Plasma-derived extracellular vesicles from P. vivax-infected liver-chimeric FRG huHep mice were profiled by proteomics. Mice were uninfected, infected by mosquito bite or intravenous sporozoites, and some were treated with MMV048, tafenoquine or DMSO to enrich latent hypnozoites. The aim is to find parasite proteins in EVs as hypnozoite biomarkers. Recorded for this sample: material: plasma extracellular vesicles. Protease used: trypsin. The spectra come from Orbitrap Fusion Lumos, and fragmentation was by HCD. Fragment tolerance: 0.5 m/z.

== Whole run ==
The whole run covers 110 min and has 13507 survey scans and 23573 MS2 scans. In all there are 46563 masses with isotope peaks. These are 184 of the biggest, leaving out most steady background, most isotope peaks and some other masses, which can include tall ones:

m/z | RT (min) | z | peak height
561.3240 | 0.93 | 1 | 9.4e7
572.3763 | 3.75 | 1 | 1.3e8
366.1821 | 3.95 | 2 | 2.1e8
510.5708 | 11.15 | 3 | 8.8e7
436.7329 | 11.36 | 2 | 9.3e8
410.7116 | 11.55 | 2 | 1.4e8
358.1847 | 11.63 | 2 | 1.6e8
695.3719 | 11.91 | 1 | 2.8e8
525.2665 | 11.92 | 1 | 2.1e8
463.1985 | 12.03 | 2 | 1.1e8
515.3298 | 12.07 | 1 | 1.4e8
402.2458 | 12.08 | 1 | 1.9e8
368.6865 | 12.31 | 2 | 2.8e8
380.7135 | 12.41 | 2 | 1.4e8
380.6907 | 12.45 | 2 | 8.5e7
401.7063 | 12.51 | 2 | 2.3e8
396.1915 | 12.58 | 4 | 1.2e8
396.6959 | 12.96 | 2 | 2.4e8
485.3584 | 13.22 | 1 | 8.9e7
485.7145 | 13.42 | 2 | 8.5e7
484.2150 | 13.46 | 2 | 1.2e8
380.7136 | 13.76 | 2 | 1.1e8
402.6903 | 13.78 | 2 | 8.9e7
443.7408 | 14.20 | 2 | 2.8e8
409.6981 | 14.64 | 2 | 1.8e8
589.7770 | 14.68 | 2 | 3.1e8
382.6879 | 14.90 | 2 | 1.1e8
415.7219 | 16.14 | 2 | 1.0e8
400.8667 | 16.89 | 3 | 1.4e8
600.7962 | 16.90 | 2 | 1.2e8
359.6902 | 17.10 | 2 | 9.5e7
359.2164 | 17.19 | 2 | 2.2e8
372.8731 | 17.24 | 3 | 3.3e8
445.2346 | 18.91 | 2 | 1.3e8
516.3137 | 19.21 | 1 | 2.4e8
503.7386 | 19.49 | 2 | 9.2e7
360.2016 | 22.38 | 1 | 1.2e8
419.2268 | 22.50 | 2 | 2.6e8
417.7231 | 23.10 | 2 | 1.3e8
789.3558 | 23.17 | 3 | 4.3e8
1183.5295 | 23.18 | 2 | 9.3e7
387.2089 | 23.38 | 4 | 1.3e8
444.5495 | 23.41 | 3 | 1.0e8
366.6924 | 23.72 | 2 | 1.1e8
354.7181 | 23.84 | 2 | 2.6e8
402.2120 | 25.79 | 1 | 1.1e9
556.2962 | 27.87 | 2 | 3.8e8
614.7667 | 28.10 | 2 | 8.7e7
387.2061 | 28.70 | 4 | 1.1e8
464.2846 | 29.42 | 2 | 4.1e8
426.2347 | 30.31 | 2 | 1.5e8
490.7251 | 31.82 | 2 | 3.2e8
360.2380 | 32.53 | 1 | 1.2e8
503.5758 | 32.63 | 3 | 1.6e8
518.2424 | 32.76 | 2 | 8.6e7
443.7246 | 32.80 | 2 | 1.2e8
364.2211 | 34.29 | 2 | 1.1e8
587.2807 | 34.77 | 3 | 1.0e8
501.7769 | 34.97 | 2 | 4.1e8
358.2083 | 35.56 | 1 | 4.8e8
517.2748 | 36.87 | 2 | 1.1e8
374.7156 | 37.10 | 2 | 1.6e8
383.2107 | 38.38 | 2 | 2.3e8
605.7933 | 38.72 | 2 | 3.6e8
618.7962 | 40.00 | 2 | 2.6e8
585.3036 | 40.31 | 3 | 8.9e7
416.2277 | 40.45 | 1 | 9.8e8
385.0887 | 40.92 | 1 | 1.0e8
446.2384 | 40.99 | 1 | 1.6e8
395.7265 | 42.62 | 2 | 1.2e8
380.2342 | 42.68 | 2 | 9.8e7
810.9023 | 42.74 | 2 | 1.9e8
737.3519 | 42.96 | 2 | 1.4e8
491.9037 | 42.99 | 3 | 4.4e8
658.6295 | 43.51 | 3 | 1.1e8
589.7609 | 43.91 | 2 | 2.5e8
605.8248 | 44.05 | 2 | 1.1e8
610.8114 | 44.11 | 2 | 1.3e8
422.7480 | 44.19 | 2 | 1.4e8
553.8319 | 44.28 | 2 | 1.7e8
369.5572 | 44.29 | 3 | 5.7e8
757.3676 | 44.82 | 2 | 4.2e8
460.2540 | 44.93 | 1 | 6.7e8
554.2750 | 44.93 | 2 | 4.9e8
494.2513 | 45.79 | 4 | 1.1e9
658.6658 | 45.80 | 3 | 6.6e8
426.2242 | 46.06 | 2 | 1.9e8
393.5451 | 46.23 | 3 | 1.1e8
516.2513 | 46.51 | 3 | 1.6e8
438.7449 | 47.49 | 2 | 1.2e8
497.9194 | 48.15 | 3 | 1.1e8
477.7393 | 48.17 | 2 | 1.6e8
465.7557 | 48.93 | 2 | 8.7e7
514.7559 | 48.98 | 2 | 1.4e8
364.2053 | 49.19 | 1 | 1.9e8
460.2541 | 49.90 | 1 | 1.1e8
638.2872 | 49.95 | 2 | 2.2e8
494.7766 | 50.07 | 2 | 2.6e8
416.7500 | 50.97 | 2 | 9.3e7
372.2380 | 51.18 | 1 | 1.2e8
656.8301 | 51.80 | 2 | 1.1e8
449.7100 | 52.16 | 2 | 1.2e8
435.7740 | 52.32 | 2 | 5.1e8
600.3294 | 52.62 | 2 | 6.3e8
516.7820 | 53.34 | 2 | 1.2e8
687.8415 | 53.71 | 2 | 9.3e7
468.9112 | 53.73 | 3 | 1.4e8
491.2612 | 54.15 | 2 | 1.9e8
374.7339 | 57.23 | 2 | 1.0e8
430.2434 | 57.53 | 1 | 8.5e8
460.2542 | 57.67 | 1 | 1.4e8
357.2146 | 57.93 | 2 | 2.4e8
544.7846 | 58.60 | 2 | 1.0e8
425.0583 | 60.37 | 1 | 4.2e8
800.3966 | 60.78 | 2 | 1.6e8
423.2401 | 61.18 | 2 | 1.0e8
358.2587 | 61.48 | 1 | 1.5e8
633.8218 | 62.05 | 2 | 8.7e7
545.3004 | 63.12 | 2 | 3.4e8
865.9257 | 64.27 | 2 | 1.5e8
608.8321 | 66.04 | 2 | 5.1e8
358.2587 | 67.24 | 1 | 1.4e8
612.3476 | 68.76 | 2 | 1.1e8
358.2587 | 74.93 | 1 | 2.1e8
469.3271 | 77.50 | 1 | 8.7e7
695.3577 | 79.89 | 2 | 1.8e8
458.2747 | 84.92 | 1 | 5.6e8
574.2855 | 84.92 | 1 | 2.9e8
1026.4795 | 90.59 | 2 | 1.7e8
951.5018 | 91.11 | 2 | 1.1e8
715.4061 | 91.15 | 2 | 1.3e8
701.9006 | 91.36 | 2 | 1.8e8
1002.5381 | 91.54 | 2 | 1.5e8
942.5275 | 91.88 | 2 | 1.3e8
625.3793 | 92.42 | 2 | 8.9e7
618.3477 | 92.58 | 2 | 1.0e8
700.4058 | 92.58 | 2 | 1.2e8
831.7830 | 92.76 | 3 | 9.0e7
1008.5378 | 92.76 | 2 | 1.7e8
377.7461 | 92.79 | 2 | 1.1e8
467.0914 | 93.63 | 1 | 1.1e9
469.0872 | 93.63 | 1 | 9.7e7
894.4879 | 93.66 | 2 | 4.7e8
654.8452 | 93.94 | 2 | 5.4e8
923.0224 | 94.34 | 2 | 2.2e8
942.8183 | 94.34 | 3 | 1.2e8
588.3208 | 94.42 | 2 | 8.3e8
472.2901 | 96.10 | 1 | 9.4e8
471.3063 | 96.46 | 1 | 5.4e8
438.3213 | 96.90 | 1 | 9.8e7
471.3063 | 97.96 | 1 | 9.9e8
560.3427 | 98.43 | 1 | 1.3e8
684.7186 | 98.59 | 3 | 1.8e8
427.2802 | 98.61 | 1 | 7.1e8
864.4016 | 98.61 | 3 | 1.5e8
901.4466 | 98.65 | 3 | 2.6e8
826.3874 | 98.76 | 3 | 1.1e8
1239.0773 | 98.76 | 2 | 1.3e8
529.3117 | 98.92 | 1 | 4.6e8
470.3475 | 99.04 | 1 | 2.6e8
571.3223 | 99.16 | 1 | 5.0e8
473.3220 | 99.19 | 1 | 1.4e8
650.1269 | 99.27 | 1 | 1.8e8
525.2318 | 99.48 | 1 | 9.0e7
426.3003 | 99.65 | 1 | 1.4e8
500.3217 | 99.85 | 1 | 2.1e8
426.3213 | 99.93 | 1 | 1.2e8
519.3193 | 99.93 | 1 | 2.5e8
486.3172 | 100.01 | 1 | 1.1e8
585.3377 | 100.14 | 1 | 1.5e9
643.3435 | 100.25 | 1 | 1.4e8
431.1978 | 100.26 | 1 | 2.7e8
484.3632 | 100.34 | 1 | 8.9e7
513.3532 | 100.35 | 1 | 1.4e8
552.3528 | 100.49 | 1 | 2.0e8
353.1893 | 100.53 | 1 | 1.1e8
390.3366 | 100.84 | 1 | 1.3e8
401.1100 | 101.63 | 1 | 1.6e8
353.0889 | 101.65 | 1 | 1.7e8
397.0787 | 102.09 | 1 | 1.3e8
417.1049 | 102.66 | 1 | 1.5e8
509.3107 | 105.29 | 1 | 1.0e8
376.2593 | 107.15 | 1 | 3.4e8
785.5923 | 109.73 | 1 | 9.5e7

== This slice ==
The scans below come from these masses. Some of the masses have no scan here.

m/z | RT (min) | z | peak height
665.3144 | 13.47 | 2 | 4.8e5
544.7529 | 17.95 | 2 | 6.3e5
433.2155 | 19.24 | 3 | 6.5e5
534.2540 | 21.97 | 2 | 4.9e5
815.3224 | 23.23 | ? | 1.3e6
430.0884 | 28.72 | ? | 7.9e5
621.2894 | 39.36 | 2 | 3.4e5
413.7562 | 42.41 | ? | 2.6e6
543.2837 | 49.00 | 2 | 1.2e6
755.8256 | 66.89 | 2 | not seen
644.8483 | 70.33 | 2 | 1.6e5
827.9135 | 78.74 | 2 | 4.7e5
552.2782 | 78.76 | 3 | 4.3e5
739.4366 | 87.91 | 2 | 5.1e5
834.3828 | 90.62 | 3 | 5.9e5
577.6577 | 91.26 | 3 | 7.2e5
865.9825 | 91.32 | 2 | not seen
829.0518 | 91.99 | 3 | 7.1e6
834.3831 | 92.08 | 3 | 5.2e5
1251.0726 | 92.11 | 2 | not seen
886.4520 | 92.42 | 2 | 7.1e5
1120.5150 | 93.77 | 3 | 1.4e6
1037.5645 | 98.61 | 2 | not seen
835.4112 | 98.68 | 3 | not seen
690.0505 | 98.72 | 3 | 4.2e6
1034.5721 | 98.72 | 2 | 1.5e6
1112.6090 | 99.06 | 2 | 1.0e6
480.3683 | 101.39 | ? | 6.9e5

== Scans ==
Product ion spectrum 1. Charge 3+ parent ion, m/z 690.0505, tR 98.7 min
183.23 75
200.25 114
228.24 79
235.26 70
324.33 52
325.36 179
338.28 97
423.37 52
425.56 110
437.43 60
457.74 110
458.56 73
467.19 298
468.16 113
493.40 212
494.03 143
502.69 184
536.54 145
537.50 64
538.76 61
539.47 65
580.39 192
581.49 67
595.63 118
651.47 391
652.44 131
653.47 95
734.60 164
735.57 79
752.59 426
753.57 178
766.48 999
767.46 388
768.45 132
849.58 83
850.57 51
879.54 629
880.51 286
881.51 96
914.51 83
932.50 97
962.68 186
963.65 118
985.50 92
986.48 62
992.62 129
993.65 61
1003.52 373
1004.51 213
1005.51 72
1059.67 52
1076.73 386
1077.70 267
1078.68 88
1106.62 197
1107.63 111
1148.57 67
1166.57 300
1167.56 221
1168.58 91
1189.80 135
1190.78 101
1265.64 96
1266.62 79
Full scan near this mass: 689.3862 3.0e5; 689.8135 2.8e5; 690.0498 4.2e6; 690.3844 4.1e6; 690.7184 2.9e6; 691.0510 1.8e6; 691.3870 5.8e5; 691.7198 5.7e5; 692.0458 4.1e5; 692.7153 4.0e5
Hits:
* VPLLLSEPINIIDALEM[Dioxidation]R (confidence 90%)
Peaks accounted for: 338.28: y2, 467.19: y3, 580.39: y4, 651.47: y5, 766.48: y6, 879.54: y7, 992.62: y8, 1106.62: y9, 985.50: y17++, 423.37: b4, 536.54: b5, 752.59: b7, 849.58: b8, 425.56: b8++, 962.68: b9, 1076.73: b10, 1189.80: b11, 595.63: b11++, 734.60: b7-H2O, 1059.67: b10-NH3, 468.16: y3 M+1, 537.50: b5 M+1, 581.49: y4 M+1, 652.44: y5 M+1, 735.57: b7-H2O M+1, 753.57: b7 M+1, 767.46: y6 M+1, 850.57: b8 M+1, 880.51: y7 M+1, 963.65: b9 M+1, 993.65: y8 M+1, 1077.70: b10 M+1, 1107.63: y9 M+1, 1190.78: b11 M+1

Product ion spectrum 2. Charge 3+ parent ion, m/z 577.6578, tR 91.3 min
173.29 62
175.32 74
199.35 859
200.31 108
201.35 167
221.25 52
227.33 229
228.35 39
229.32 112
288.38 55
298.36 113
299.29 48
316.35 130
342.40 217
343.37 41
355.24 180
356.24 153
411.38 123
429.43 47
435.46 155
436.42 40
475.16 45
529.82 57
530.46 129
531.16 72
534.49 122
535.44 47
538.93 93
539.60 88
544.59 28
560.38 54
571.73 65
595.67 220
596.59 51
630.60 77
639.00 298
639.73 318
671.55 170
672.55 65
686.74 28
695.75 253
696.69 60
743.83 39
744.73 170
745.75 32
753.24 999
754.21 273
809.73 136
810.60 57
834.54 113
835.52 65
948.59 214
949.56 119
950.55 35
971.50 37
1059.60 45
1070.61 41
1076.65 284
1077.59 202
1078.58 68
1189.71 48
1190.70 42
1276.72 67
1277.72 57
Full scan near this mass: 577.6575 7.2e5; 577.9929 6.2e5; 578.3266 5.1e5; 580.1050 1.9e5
Hits:
* LIDLSIQNYHVFLR (confidence 99%)
Peaks accounted for: 175.32: y1, 288.38: y2, 435.46: y3, 534.49: y4, 671.55: y5, 834.54: y6, 948.59: y7, 475.16: y7++, 1076.65: y8, 538.93: y8++, 1189.71: y9, 595.67: y9++, 1276.72: y10, 639.00: y10++, 695.75: y11++, 753.24: y12++, 809.73: y13++, 227.33: b2, 342.40: b3, 531.16: b9++, 199.35: a2, 436.42: y3 M+1, 535.44: y4 M+1, 672.55: y5 M+1, 835.52: y6 M+1, 949.56: y7 M+1, 1077.59: y8 M+1, 1190.70: y9 M+1, 1277.72: y10 M+1

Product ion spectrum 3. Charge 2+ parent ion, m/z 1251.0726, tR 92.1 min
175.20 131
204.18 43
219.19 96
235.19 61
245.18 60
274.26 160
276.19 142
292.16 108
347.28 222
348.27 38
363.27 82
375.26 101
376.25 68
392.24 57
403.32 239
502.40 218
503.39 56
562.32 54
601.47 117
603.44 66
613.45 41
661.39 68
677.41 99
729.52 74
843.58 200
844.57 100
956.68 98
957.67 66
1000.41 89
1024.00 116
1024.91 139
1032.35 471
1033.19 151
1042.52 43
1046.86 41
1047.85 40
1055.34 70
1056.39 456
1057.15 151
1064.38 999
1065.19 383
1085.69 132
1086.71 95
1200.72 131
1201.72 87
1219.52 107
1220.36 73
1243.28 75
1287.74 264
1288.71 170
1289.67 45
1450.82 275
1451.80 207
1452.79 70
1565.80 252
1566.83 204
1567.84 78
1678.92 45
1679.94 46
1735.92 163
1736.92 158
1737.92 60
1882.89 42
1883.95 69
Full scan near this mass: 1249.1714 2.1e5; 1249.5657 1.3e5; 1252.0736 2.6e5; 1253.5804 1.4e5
Hits:
* AM[Dioxidation]GVPMM[Oxidation]GLDYSDEINQVVEVR (confidence 65%)
* AM[Dioxidation]GVPM[Oxidation]MGLDYSDEINQVVEVR (confidence 25%)
Too few site-determining ions to place the modification firmly.
Fragments explained for the first candidate: 175.20: y1, 274.26: y2, 403.32: y3, 502.40: y4, 601.47: y5, 729.52: y6, 843.58: y7, 956.68: y8, 1085.69: y9, 1200.72: y10, 1287.74: y11, 1450.82: y12, 1565.80: y13, 1678.92: y14, 1735.92: y15, 1056.39: y18++, 235.19: b2, 292.16: b3, 1883.95: b17-NH3, 363.27: a4, 503.39: y4 M+1, 844.57: y7 M+1, 957.67: y8 M+1, 1086.71: y9 M+1, 1201.72: y10 M+1, 1288.71: y11 M+1, 1451.80: y12 M+1, 1566.83: y13 M+1, 1679.94: y14 M+1, 1736.92: y15 M+1

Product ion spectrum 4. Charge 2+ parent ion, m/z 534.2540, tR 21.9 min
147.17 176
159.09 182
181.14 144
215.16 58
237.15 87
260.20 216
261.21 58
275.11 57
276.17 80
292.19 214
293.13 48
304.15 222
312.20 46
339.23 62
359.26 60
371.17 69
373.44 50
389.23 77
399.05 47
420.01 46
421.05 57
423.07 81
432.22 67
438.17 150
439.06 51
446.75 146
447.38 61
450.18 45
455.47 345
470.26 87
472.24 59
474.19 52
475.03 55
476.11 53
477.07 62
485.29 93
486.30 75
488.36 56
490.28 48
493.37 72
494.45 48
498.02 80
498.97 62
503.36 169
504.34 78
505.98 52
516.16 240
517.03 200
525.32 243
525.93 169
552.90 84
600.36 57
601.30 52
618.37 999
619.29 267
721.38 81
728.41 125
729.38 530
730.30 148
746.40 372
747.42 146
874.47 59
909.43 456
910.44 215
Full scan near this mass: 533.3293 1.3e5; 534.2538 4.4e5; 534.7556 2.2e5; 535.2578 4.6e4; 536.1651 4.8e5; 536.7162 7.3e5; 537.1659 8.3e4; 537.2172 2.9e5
Hits:
* GTYQN[Deamidated]NELK (confidence 80%)
* GTYQNN[Deamidated]ELK (confidence 20%)
Too few site-determining ions to place the modification firmly.
Fragments explained for the first candidate: 147.17: y1, 260.20: y2, 389.23: y3, 503.36: y4, 618.37: y5, 746.40: y6, 909.43: y7, 455.47: y7++, 159.09: b2, 450.18: b4, 371.17: y3-H2O, 485.29: y4-H2O, 600.36: y5-H2O, 728.41: y6-H2O, 729.38: y6-NH3, 304.15: b3-H2O, 432.22: b4-H2O, 525.32: p-H2O++, 504.34: y4 M+1, 619.29: y5 M+1, 730.30: y6-NH3 M+1, 747.42: y6 M+1, 910.44: y7 M+1

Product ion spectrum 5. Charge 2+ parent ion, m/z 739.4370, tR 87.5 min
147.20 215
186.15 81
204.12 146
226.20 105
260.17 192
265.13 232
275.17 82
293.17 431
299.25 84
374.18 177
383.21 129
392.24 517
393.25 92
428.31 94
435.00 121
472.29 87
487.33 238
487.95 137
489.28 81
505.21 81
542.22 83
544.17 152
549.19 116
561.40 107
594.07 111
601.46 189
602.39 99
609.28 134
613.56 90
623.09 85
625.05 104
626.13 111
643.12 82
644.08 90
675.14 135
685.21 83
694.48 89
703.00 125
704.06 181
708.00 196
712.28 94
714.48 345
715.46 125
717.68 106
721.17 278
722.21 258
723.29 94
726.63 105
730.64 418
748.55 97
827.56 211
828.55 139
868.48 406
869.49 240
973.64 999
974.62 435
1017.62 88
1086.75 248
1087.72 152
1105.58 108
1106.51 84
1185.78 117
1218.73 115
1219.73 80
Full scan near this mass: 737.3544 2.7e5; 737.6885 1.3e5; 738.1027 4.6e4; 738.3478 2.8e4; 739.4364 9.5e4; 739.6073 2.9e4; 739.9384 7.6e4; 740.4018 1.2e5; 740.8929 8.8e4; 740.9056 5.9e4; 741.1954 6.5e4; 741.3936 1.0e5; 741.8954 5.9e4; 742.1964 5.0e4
Hits:
* EYVLPKFEVIIK (confidence 99%)
Peaks accounted for: 147.20: y1, 260.17: y2, 472.29: y4, 601.46: y5, 748.55: y6, 973.64: y8, 1086.75: y9, 1185.78: y10, 675.14: y11++, 293.17: b2, 392.24: b3, 505.21: b4, 602.39: b5, 1105.58: b9, 1218.73: b10, 275.17: b2-H2O, 374.18: b3-H2O, 487.33: b4-H2O, 265.13: a2, 730.64: p-H2O++, 393.25: b3 M+1, 974.62: y8 M+1, 1087.72: y9 M+1, 1106.51: b9 M+1, 1219.73: b10 M+1

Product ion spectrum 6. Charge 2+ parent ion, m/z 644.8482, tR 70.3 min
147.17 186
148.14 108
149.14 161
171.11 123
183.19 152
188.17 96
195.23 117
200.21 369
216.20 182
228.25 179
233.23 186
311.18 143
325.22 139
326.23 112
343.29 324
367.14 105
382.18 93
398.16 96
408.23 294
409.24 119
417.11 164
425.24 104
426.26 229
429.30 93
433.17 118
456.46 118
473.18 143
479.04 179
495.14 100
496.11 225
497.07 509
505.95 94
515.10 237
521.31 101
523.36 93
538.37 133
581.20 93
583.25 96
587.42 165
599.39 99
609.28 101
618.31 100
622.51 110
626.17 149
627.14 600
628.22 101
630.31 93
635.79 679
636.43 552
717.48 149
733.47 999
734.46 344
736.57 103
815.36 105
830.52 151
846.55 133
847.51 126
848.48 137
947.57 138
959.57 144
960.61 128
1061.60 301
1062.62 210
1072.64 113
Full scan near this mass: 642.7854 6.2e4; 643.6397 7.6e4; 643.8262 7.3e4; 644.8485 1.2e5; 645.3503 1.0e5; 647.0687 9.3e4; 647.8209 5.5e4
Hits:
* QVNTLPLNFDK (confidence 99%)
Peaks accounted for: 147.17: y1, 409.24: y3, 523.36: y4, 636.43: y5, 733.47: y6, 846.55: y7, 947.57: y8, 1061.60: y9, 228.25: b2, 325.22: b3-NH3, 425.24: b4-H2O, 426.26: b4-NH3, 538.37: b5-H2O, 200.21: a2, 635.79: p-H2O++, 734.46: y6 M+1, 1062.62: y9 M+1

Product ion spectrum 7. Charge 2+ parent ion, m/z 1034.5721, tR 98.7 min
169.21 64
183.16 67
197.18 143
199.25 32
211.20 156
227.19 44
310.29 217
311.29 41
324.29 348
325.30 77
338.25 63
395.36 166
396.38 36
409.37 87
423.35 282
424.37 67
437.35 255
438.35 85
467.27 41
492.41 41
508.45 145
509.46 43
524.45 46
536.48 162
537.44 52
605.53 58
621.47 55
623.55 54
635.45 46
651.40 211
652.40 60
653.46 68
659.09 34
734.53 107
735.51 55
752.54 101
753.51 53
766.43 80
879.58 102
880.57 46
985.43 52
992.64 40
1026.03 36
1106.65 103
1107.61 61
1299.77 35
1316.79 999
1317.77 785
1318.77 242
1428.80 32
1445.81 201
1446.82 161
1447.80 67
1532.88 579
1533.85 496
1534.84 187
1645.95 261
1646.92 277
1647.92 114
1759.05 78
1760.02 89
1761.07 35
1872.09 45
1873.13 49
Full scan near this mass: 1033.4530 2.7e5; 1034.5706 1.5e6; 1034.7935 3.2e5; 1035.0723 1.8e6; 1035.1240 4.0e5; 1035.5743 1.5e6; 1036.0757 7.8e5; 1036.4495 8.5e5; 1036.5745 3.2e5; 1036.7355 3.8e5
Same neutral mass as scan 1, in a different charge state and at about the same time. Shared peaks include scan 1's b7, y2, y3, y5, y6, y7, y8 and y9.
Hits:
* VPLLLSEPINIIDALEM[Dioxidation]R (confidence 90%)
Peaks accounted for: 338.25: y2, 467.27: y3, 651.40: y5, 766.43: y6, 879.58: y7, 992.64: y8, 1106.65: y9, 1316.79: y11, 659.09: y11++, 1445.81: y12, 1532.88: y13, 1645.95: y14, 1759.05: y15, 1872.09: y16, 197.18: b2, 310.29: b3, 423.35: b4, 536.48: b5, 623.55: b6, 752.54: b7, 1299.77: y11-NH3, 1428.80: y12-NH3, 605.53: b6-H2O, 734.53: b7-H2O, 169.21: a2, 395.36: a4, 508.45: a5, 424.37: b4 M+1, 537.44: b5 M+1, 652.40: y5 M+1, 753.51: b7 M+1, 880.57: y7 M+1, 1107.61: y9 M+1, 1317.77: y11 M+1, 1446.82: y12 M+1, 1533.85: y13 M+1, 1646.92: y14 M+1, 1760.02: y15 M+1, 1873.13: y16 M+1

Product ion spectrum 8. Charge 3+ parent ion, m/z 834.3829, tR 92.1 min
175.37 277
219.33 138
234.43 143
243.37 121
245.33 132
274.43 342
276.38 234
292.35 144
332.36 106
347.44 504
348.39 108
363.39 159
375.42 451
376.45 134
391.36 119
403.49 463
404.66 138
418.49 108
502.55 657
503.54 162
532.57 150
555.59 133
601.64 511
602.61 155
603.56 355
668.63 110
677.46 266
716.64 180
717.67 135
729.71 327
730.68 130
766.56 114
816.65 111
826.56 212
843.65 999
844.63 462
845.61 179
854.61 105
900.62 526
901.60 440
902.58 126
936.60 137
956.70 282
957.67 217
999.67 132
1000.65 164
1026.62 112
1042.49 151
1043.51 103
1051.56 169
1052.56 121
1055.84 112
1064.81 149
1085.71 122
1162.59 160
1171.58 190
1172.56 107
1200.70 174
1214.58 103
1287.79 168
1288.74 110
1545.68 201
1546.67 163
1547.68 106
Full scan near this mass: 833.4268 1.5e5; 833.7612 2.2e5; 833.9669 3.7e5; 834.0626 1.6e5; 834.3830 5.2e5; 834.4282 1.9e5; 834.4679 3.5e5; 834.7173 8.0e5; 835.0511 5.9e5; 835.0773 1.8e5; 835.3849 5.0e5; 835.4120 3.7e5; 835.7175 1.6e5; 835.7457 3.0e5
Hits:
* AM[Oxidation]GVPMM[Dioxidation]GLDYSDEINQVVEVR (confidence 50%)
* AM[Oxidation]GVPM[Dioxidation]MGLDYSDEINQVVEVR (confidence 30%)
Too few site-determining ions to place the modification firmly.
Fragments explained for the first candidate: 175.37: y1, 274.43: y2, 403.49: y3, 502.55: y4, 601.64: y5, 729.71: y6, 843.65: y7, 956.70: y8, 1085.71: y9, 1200.70: y10, 1287.79: y11, 219.33: b2, 276.38: b3, 375.42: b4, 603.56: b6, 766.56: b7, 936.60: b9, 1051.56: b10, 1214.58: b11, 1545.68: b14, 1000.65: b18++, 347.44: a4, 376.45: b4 M+1, 404.66: y3 M+1, 503.54: y4 M+1, 602.61: y5 M+1, 730.68: y6 M+1, 844.63: y7 M+1, 957.67: y8 M+1, 1052.56: b10 M+1, 1288.74: y11 M+1, 1546.67: b14 M+1

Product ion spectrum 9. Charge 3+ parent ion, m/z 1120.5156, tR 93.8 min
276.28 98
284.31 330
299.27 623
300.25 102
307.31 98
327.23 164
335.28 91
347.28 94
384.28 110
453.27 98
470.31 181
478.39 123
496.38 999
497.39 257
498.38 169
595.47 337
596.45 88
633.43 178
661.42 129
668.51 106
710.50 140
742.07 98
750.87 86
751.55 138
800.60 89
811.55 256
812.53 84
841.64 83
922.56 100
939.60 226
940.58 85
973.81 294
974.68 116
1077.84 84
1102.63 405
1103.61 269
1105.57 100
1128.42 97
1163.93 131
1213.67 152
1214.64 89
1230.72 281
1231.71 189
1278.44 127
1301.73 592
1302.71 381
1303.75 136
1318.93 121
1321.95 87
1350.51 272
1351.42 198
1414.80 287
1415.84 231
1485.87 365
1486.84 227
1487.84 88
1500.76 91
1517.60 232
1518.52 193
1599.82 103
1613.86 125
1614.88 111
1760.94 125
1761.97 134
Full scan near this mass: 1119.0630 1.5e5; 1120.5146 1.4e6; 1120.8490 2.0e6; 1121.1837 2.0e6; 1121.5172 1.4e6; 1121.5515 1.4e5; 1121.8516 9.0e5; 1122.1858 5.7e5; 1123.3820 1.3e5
Hits:
* YYGGGYGSTQATFM[Oxidation]VFQALAQYQTDVPDHK (confidence 99%)
Peaks accounted for: 284.31: y2, 496.38: y4, 595.47: y5, 710.50: y6, 811.55: y7, 939.60: y8, 1102.63: y9, 1230.72: y10, 1301.73: y11, 1414.80: y12, 1485.87: y13, 1613.86: y14, 1760.94: y15, 1077.84: y18++, 1128.42: y19++, 1163.93: y20++, 1278.44: y22++, 1321.95: y23++, 1350.51: y24++, 1517.60: y28++, 327.23: b2, 384.28: b3, 661.42: b6, 1105.57: b11, 1500.76: b14, 1599.82: b15, 800.60: b15++, 973.81: b18++, 478.39: y4-H2O, 922.56: y8-NH3, 1213.67: y10-NH3, 299.27: a2, 633.43: a6, 470.31: a5 or y8++, 497.39: y4 M+1, 596.45: y5 M+1, 812.53: y7 M+1, 940.58: y8 M+1, 1103.61: y9 M+1, 1214.64: y10-NH3 M+1, 1231.71: y10 M+1, 1302.71: y11 M+1, 1415.84: y12 M+1, 1486.84: y13 M+1, 1614.88: y14 M+1, 1761.97: y15 M+1

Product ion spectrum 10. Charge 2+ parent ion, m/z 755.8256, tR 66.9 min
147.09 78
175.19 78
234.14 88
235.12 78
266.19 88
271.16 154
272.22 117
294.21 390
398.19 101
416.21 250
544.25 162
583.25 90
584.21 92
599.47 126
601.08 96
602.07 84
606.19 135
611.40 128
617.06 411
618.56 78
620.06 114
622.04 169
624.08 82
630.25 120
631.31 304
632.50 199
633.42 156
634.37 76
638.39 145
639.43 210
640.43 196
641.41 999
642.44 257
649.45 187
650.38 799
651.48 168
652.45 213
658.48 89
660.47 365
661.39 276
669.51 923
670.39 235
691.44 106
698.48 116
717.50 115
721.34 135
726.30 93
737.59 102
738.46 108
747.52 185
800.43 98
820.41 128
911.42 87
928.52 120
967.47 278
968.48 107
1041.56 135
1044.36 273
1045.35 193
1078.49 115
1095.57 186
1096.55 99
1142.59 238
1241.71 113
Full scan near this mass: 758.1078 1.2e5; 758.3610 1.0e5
Hits:
* DYHQFVDETNDK (confidence 90%)
Peaks accounted for: 147.09: y1, 606.19: y5, 721.34: y6, 820.41: y7, 967.47: y8, 1095.57: y9, 617.06: y10++, 698.48: y11++, 416.21: b3, 544.25: b4, 691.44: b5, 1078.49: y9-NH3, 398.19: b3-H2O, 968.48: y8 M+1, 1096.55: y9 M+1

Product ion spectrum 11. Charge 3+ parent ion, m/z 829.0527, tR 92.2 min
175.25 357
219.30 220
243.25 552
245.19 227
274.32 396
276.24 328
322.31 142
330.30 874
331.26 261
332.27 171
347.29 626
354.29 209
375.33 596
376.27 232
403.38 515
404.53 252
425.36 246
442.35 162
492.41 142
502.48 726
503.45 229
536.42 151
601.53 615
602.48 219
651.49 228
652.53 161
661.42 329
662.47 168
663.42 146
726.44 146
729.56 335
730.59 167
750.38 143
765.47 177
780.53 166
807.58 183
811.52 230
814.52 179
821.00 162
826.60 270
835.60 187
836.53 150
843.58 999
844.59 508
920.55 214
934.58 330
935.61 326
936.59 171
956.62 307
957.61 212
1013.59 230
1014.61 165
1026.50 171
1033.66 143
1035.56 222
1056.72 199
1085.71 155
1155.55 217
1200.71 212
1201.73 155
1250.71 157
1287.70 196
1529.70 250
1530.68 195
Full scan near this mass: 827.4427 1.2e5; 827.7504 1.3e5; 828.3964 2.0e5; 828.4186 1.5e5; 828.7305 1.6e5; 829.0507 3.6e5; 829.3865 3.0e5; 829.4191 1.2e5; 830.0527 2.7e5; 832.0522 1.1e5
Hits:
* AM[Oxidation]GVPMM[Oxidation]GLDYSDEINQVVEVR (confidence 50%)
* AM[Oxidation]GVPM[Oxidation]MGLDYSDEINQVVEVR (confidence 45%)
Too few site-determining ions to place the modification firmly.
Fragments explained for the first candidate: 175.25: y1, 274.32: y2, 403.38: y3, 502.48: y4, 601.53: y5, 729.56: y6, 843.58: y7, 956.62: y8, 1085.71: y9, 1200.71: y10, 1287.70: y11, 219.30: b2, 276.24: b3, 375.33: b4, 750.38: b7, 807.58: b8, 920.55: b9, 1035.56: b10, 1529.70: b14, 765.47: b14++, 826.60: y7-NH3, 347.29: a4, 503.45: y4 M+1, 602.48: y5 M+1, 730.59: y6 M+1, 844.59: y7 M+1, 957.61: y8 M+1, 1201.73: y10 M+1, 1530.68: b14 M+1

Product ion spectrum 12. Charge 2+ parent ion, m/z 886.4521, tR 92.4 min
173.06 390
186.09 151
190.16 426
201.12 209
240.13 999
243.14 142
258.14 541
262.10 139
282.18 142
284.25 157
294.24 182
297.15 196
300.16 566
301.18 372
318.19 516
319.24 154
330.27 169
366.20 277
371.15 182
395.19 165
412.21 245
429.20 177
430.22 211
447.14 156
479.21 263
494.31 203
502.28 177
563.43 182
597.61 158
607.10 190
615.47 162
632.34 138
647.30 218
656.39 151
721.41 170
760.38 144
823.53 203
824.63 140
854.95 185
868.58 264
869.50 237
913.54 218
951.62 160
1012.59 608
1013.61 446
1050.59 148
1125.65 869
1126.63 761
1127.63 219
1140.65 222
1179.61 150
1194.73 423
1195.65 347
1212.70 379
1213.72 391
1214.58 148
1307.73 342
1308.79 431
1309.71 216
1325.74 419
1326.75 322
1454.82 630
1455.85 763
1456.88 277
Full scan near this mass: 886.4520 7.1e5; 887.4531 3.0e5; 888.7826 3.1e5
Hits:
* GSIFNLGSHVLSLEQGN (confidence 99%)
Peaks accounted for: 190.16: y2, 318.19: y3, 447.14: y4, 647.30: y6, 760.38: y7, 1140.65: y11, 258.14: b3, 632.34: b6, 913.54: b9, 1012.59: b10, 1125.65: b11, 563.43: b11++, 1212.70: b12, 607.10: b12++, 1325.74: b13, 1454.82: b14, 173.06: y2-NH3, 300.16: y3-H2O, 429.20: y4-H2O, 430.22: y4-NH3, 240.13: b3-H2O, 502.28: b5-NH3, 615.47: b6-NH3, 1194.73: b12-H2O, 1307.73: b13-H2O, 1308.79: b13-NH3, 1013.61: b10 M+1, 1126.63: b11 M+1, 1195.65: b12-H2O M+1, 1309.71: b13-NH3 M+1, 1326.75: b13 M+1

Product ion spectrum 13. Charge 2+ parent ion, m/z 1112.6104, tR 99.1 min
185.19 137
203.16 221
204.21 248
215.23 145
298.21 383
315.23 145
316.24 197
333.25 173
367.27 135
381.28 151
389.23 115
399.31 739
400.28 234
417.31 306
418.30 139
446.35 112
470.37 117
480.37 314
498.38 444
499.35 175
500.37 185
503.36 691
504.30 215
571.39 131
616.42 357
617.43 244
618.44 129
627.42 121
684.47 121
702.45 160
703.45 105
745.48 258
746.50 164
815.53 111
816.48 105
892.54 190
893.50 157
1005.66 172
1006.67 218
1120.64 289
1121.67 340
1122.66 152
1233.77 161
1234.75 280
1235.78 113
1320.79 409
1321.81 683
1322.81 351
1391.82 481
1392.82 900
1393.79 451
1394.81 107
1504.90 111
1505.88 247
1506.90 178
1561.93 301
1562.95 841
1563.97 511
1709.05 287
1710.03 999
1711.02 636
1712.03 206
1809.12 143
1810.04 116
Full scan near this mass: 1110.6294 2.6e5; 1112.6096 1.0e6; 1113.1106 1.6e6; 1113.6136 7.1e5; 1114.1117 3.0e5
Hits:
* TTLTVFGLASLDLFEIGLEGK (confidence 99%)
Peaks accounted for: 204.21: y2, 333.25: y3, 446.35: y4, 503.36: y5, 616.42: y6, 745.48: y7, 892.54: y8, 1005.66: y9, 1120.64: y10, 1233.77: y11, 1320.79: y12, 1391.82: y13, 1504.90: y14, 1561.93: y15, 1709.05: y16, 203.16: b2, 316.24: b3, 417.31: b4, 315.23: y3-H2O, 185.19: b2-H2O, 298.21: b3-H2O, 399.31: b4-H2O, 498.38: b5-H2O, 702.45: b7-H2O, 815.53: b8-H2O, 389.23: a4, 400.28: b4-H2O M+1, 499.35: b5-H2O M+1, 504.30: y5 M+1

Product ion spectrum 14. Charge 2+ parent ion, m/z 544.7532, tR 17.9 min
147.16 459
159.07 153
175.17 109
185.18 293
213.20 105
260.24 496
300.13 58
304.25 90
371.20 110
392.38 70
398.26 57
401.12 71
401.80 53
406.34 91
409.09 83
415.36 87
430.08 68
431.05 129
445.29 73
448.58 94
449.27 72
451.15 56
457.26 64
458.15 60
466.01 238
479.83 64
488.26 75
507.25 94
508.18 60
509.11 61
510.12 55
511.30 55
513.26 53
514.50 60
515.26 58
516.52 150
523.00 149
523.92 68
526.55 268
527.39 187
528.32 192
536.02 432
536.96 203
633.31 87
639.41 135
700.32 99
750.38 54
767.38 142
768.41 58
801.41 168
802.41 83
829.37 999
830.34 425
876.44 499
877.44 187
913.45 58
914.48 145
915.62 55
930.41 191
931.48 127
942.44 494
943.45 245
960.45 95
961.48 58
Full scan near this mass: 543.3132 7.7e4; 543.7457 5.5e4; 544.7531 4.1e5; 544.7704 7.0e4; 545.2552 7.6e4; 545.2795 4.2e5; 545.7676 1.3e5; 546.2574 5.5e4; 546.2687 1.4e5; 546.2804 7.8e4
Hits:
* GTYQNNELK and a sodium ion in place of a proton (+21.982 Da), position not fixed by the fragments (confidence 90%)
Peaks accounted for: 147.16: y1, 260.24: y2, 639.41: y5, 767.38: y6, 930.41: y7, 466.01: y7++, 516.52: y8++, 159.07: b2, 829.37: b7, 942.44: b8, 750.38: y6-NH3, 913.45: y7-NH3, 304.25: b3-H2O, 914.48: a8, 507.25: y4-H2O or y8-H2O++, 536.02: p-H2O++, 768.41: y6 M+1, 830.34: b7 M+1, 931.48: y7 M+1, 943.45: b8 M+1

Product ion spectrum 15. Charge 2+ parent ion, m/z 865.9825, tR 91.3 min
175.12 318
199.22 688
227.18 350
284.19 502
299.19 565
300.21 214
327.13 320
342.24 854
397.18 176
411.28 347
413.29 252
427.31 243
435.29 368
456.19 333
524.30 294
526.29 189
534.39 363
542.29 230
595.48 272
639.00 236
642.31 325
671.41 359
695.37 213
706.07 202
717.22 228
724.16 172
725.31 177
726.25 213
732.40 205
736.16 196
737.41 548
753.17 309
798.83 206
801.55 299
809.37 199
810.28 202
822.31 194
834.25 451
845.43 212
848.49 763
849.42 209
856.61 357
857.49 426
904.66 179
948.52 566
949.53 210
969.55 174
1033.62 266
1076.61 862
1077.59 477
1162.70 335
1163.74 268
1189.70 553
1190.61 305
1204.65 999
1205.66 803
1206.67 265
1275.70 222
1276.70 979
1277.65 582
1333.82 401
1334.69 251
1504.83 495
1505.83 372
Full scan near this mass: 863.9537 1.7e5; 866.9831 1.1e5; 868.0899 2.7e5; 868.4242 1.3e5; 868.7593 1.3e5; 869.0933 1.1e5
The same neutral mass as scan 2, in a different charge state and at about the same time. Shared peaks include scan 2's y8, y9, y9++, y10, y10++, y11++, y12++ and y13++.
Hits:
* LIDLSIQNYHVFLR (confidence 99%)
Peaks accounted for: 175.12: y1, 435.29: y3, 534.39: y4, 671.41: y5, 948.52: y7, 1076.61: y8, 1189.70: y9, 595.48: y9++, 1276.70: y10, 639.00: y10++, 695.37: y11++, 1504.83: y12, 753.17: y12++, 809.37: y13++, 227.18: b2, 342.24: b3, 542.29: b5, 524.30: b5-H2O, 199.22: a2, 427.31: a4, 949.53: y7 M+1, 1077.59: y8 M+1, 1190.61: y9 M+1, 1277.65: y10 M+1, 1505.83: y12 M+1

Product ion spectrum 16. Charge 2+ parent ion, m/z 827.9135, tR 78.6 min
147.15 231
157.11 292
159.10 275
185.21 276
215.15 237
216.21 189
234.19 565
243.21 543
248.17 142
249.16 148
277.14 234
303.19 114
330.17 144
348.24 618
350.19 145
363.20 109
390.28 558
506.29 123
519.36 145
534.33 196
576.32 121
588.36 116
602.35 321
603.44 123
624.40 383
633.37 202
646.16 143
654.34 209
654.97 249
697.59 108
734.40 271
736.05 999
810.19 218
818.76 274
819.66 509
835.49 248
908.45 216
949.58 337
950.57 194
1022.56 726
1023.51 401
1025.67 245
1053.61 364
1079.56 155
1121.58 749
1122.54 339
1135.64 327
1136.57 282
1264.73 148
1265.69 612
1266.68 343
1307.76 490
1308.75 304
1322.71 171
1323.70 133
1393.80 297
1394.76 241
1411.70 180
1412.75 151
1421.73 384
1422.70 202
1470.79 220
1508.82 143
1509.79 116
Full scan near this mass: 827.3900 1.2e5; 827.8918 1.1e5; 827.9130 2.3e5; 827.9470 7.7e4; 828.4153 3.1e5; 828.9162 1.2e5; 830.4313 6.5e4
Hits:
* ALYWVNGQVPDGVSK + a sodium ion in place of a proton (+21.982 Da) (site open) (confidence 90%)
Peaks accounted for: 147.15: y1, 234.19: y2, 390.28: y4, 624.40: y6, 908.45: y9, 1022.56: y10, 1121.58: y11, 1307.76: y12, 654.34: y12++, 1470.79: y13, 736.05: y13++, 185.21: b2, 348.24: b3, 534.33: b4, 633.37: b5, 1265.69: b11, 1322.71: b12, 1421.73: b13, 1508.82: b14, 330.17: b3-H2O, 157.11: a2, 506.29: a4, 159.10: Imm-W, 1023.51: y10 M+1, 1122.54: y11 M+1, 1266.68: b11 M+1, 1308.75: y12 M+1, 1323.70: b12 M+1, 1422.70: b13 M+1, 1509.79: b14 M+1

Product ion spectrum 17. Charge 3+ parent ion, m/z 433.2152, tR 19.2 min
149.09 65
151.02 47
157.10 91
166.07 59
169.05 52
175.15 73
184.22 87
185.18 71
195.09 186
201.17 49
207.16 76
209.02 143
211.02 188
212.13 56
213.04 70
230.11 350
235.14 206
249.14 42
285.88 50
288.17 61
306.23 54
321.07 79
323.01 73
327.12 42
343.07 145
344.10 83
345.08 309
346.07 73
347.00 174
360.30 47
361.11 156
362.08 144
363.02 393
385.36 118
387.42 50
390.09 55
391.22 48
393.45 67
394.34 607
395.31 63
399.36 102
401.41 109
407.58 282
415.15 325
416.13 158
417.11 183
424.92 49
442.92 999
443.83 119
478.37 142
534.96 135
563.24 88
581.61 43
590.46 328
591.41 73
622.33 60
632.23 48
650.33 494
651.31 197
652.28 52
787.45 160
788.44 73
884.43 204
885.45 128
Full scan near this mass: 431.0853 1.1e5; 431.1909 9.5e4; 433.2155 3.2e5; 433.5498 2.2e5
Hits:
* TQLAPHSEQMR (confidence 99%)
Peaks accounted for: 175.15: y1, 306.23: y2, 563.24: y4, 650.33: y5, 787.45: y6, 394.34: y6++, 884.43: y7, 442.92: y7++, 478.37: y8++, 534.96: y9++, 230.11: b2, 343.07: b3, 157.10: y1-H2O, 288.17: y2-H2O, 385.36: y6-H2O++, 651.31: y5 M+1, 788.44: y6 M+1, 885.45: y7 M+1

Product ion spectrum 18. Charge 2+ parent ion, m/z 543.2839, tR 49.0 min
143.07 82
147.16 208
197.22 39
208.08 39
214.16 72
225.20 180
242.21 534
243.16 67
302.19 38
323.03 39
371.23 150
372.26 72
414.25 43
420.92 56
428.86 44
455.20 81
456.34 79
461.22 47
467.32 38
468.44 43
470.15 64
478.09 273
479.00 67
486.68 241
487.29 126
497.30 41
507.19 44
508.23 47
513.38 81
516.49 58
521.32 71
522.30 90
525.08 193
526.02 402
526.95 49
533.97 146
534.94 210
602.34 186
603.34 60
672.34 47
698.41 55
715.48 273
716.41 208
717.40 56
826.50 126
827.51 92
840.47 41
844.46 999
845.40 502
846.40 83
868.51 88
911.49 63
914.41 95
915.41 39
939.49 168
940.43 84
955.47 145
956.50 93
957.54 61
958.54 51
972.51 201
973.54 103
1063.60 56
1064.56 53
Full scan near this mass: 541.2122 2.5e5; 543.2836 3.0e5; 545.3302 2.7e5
Hits: no reliable match

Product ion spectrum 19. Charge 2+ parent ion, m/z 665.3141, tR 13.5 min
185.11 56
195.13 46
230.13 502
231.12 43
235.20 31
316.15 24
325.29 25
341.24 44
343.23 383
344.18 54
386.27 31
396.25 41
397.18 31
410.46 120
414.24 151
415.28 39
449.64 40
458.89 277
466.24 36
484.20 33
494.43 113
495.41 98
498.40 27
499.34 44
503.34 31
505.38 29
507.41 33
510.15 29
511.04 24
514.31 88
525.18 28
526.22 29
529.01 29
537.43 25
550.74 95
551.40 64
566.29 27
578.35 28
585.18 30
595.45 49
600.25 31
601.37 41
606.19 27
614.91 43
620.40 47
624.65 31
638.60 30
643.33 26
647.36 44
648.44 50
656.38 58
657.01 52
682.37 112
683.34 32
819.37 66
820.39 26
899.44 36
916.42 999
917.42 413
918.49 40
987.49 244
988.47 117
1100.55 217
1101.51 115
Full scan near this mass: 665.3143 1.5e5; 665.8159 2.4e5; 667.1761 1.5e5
Relative to scan 17, this peptide measures about 31.99 Da heavier. Recurring here: that scan's b2 and b3. Moved by the same mass, divided by the ion's charge: scan 17's y5 to 682.37, y6 to 819.37, y6++ to 410.46, y7 to 916.42, y7++ to 458.89.
Hits:
* TQLAPHSEQM[Dioxidation]R (confidence 85%)
Peaks accounted for: 466.24: y3, 682.37: y5, 819.37: y6, 410.46: y6++, 916.42: y7, 458.89: y7++, 987.49: y8, 494.43: y8++, 1100.55: y9, 550.74: y9++, 614.91: y10++, 230.13: b2, 343.23: b3, 414.24: b4, 648.44: b6, 899.44: y7-NH3, 325.29: b3-H2O, 396.25: b4-H2O, 386.27: a4, 620.40: a6, 656.38: p-H2O++, 415.28: b4 M+1, 683.34: y5 M+1, 820.39: y6 M+1, 917.42: y7 M+1, 988.47: y8 M+1, 1101.51: y9 M+1

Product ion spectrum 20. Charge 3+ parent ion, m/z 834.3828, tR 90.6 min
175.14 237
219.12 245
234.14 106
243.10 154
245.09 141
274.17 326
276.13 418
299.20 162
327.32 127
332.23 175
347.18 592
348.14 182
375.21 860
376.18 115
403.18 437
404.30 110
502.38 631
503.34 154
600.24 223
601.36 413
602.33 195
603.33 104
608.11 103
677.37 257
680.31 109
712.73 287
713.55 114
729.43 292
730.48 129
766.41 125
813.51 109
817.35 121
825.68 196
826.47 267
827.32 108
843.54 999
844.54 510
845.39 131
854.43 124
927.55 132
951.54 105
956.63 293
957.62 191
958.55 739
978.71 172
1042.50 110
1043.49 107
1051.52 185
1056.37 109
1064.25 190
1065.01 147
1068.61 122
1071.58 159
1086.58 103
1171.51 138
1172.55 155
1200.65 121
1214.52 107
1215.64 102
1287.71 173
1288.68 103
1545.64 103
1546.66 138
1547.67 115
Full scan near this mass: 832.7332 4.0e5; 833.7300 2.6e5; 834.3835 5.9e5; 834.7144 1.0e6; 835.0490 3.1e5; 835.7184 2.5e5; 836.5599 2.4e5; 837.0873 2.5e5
Hits:
* AM[Oxidation]GVPMM[Dioxidation]GLDYSDEINQVVEVR (confidence 75%)
* AM[Oxidation]GVPM[Dioxidation]MGLDYSDEINQVVEVR (confidence 15%)
Too few site-determining ions to place the modification firmly.
Fragments explained for the first candidate: 175.14: y1, 274.17: y2, 403.18: y3, 502.38: y4, 601.36: y5, 729.43: y6, 843.54: y7, 956.63: y8, 1200.65: y10, 1287.71: y11, 1064.25: y18++, 219.12: b2, 276.13: b3, 375.21: b4, 766.41: b7, 1051.52: b10, 1214.52: b11, 608.11: b11++, 1545.64: b14, 826.47: y7-NH3, 1068.61: y9-NH3, 347.18: a4, 376.18: b4 M+1, 404.30: y3 M+1, 503.34: y4 M+1, 602.33: y5 M+1, 730.48: y6 M+1, 827.32: y7-NH3 M+1, 844.54: y7 M+1, 957.62: y8 M+1, 1288.68: y11 M+1

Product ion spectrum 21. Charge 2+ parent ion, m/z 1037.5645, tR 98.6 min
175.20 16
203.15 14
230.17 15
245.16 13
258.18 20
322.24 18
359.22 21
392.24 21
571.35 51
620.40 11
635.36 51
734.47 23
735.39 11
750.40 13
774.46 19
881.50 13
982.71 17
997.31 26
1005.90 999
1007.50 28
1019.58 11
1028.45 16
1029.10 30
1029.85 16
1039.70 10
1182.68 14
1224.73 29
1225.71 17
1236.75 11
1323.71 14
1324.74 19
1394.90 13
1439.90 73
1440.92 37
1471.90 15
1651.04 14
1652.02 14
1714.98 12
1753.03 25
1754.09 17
Hits: unknown

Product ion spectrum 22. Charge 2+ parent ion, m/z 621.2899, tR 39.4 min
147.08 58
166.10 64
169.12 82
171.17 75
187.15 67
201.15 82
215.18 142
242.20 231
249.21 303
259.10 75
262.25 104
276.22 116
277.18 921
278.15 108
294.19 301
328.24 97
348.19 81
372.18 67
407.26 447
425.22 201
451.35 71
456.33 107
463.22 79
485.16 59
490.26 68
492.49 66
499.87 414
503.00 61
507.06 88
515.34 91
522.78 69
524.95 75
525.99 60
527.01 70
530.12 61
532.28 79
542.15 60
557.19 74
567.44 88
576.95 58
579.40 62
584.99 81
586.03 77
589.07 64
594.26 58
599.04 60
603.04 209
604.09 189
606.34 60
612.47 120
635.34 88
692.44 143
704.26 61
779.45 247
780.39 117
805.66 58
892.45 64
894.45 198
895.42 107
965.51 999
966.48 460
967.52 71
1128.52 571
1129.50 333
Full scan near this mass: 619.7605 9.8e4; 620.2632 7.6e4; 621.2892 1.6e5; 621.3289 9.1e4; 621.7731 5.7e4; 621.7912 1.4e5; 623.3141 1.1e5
Hits:
* IM[Dioxidation]ADSGPIYDK (confidence 90%)
Peaks accounted for: 147.08: y1, 262.25: y2, 425.22: y3, 635.34: y5, 692.44: y6, 779.45: y7, 894.45: y8, 965.51: y9, 1128.52: y10, 277.18: b2, 348.19: b3, 463.22: b4, 704.26: b7, 407.26: y3-H2O, 259.10: b2-H2O, 532.28: b5-H2O, 249.21: a2, 612.47: p-H2O++, 780.39: y7 M+1, 895.42: y8 M+1, 966.48: y9 M+1, 1129.50: y10 M+1

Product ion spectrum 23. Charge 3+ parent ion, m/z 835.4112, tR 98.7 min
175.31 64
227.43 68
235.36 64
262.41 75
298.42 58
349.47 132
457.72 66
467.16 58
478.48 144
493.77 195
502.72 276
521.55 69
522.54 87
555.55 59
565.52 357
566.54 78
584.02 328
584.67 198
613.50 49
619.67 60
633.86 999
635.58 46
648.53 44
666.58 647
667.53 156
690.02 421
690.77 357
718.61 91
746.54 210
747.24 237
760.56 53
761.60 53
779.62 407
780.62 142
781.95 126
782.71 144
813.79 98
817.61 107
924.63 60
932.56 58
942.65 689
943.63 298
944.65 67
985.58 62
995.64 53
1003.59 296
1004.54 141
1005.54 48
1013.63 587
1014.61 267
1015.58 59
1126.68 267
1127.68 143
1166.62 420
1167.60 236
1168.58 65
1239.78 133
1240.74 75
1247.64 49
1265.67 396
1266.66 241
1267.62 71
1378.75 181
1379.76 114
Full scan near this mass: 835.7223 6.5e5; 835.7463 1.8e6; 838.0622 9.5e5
Hits:
* APSAEVEM[Oxidation]TAYVLLAYLTSESSR (confidence 95%)
Peaks accounted for: 262.41: y2, 349.47: y3, 478.48: y4, 565.52: y5, 666.58: y6, 779.62: y7, 942.65: y8, 1013.63: y9, 1126.68: y10, 1239.78: y11, 555.55: b6, 932.56: b9, 1003.59: b10, 1166.62: b11, 584.02: b11++, 1265.67: b12, 1378.75: b13, 690.02: b13++, 746.54: b14++, 781.95: b15++, 648.53: y6-H2O, 761.60: y7-H2O, 924.63: y8-H2O, 995.64: y9-H2O, 985.58: b10-H2O, 1247.64: b12-H2O, 566.54: y5 M+1, 667.53: y6 M+1, 780.62: y7 M+1, 943.63: y8 M+1, 1004.54: b10 M+1, 1014.61: y9 M+1, 1127.68: y10 M+1, 1167.60: b11 M+1, 1240.74: y11 M+1, 1266.66: b12 M+1, 1379.76: b13 M+1

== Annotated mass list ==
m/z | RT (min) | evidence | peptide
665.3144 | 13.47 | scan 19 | TQLAPHSEQM[Dioxidation]R
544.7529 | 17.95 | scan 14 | GTYQNNELK with a sodium ion in place of a proton (+21.982 Da) (unlocalised)
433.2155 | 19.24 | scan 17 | TQLAPHSEQMR
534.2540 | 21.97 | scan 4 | GTYQN[Deamidated]NELK (site uncertain)
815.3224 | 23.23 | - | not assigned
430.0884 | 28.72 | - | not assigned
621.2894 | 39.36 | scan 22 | IM[Dioxidation]ADSGPIYDK
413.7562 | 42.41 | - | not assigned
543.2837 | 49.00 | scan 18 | not assigned
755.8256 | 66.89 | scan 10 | DYHQFVDETNDK
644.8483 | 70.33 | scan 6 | QVNTLPLNFDK
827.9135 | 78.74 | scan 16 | ALYWVNGQVPDGVSK with a sodium ion in place of a proton (+21.982 Da) (unlocalised)
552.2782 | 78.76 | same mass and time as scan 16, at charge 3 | ALYWVNGQVPDGVSK, carrying a sodium ion in place of a proton (+21.982 Da) at an undetermined site
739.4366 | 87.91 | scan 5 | EYVLPKFEVIIK
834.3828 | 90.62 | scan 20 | AM[Oxidation]GVPMM[Dioxidation]GLDYSDEINQVVEVR (site uncertain)
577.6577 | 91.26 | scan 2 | LIDLSIQNYHVFLR
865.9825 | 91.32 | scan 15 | LIDLSIQNYHVFLR
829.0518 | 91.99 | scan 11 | AM[Oxidation]GVPMM[Oxidation]GLDYSDEINQVVEVR (site uncertain)
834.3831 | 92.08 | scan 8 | AM[Oxidation]GVPMM[Dioxidation]GLDYSDEINQVVEVR (site uncertain)
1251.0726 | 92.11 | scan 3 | AM[Dioxidation]GVPMM[Oxidation]GLDYSDEINQVVEVR (site uncertain)
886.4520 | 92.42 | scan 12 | GSIFNLGSHVLSLEQGN
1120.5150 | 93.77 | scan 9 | YYGGGYGSTQATFM[Oxidation]VFQALAQYQTDVPDHK
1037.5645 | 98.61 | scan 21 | not assigned
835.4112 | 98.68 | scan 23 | APSAEVEM[Oxidation]TAYVLLAYLTSESSR
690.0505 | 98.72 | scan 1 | VPLLLSEPINIIDALEM[Dioxidation]R
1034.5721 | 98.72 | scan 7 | VPLLLSEPINIIDALEM[Dioxidation]R
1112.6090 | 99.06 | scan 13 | TTLTVFGLASLDLFEIGLEGK
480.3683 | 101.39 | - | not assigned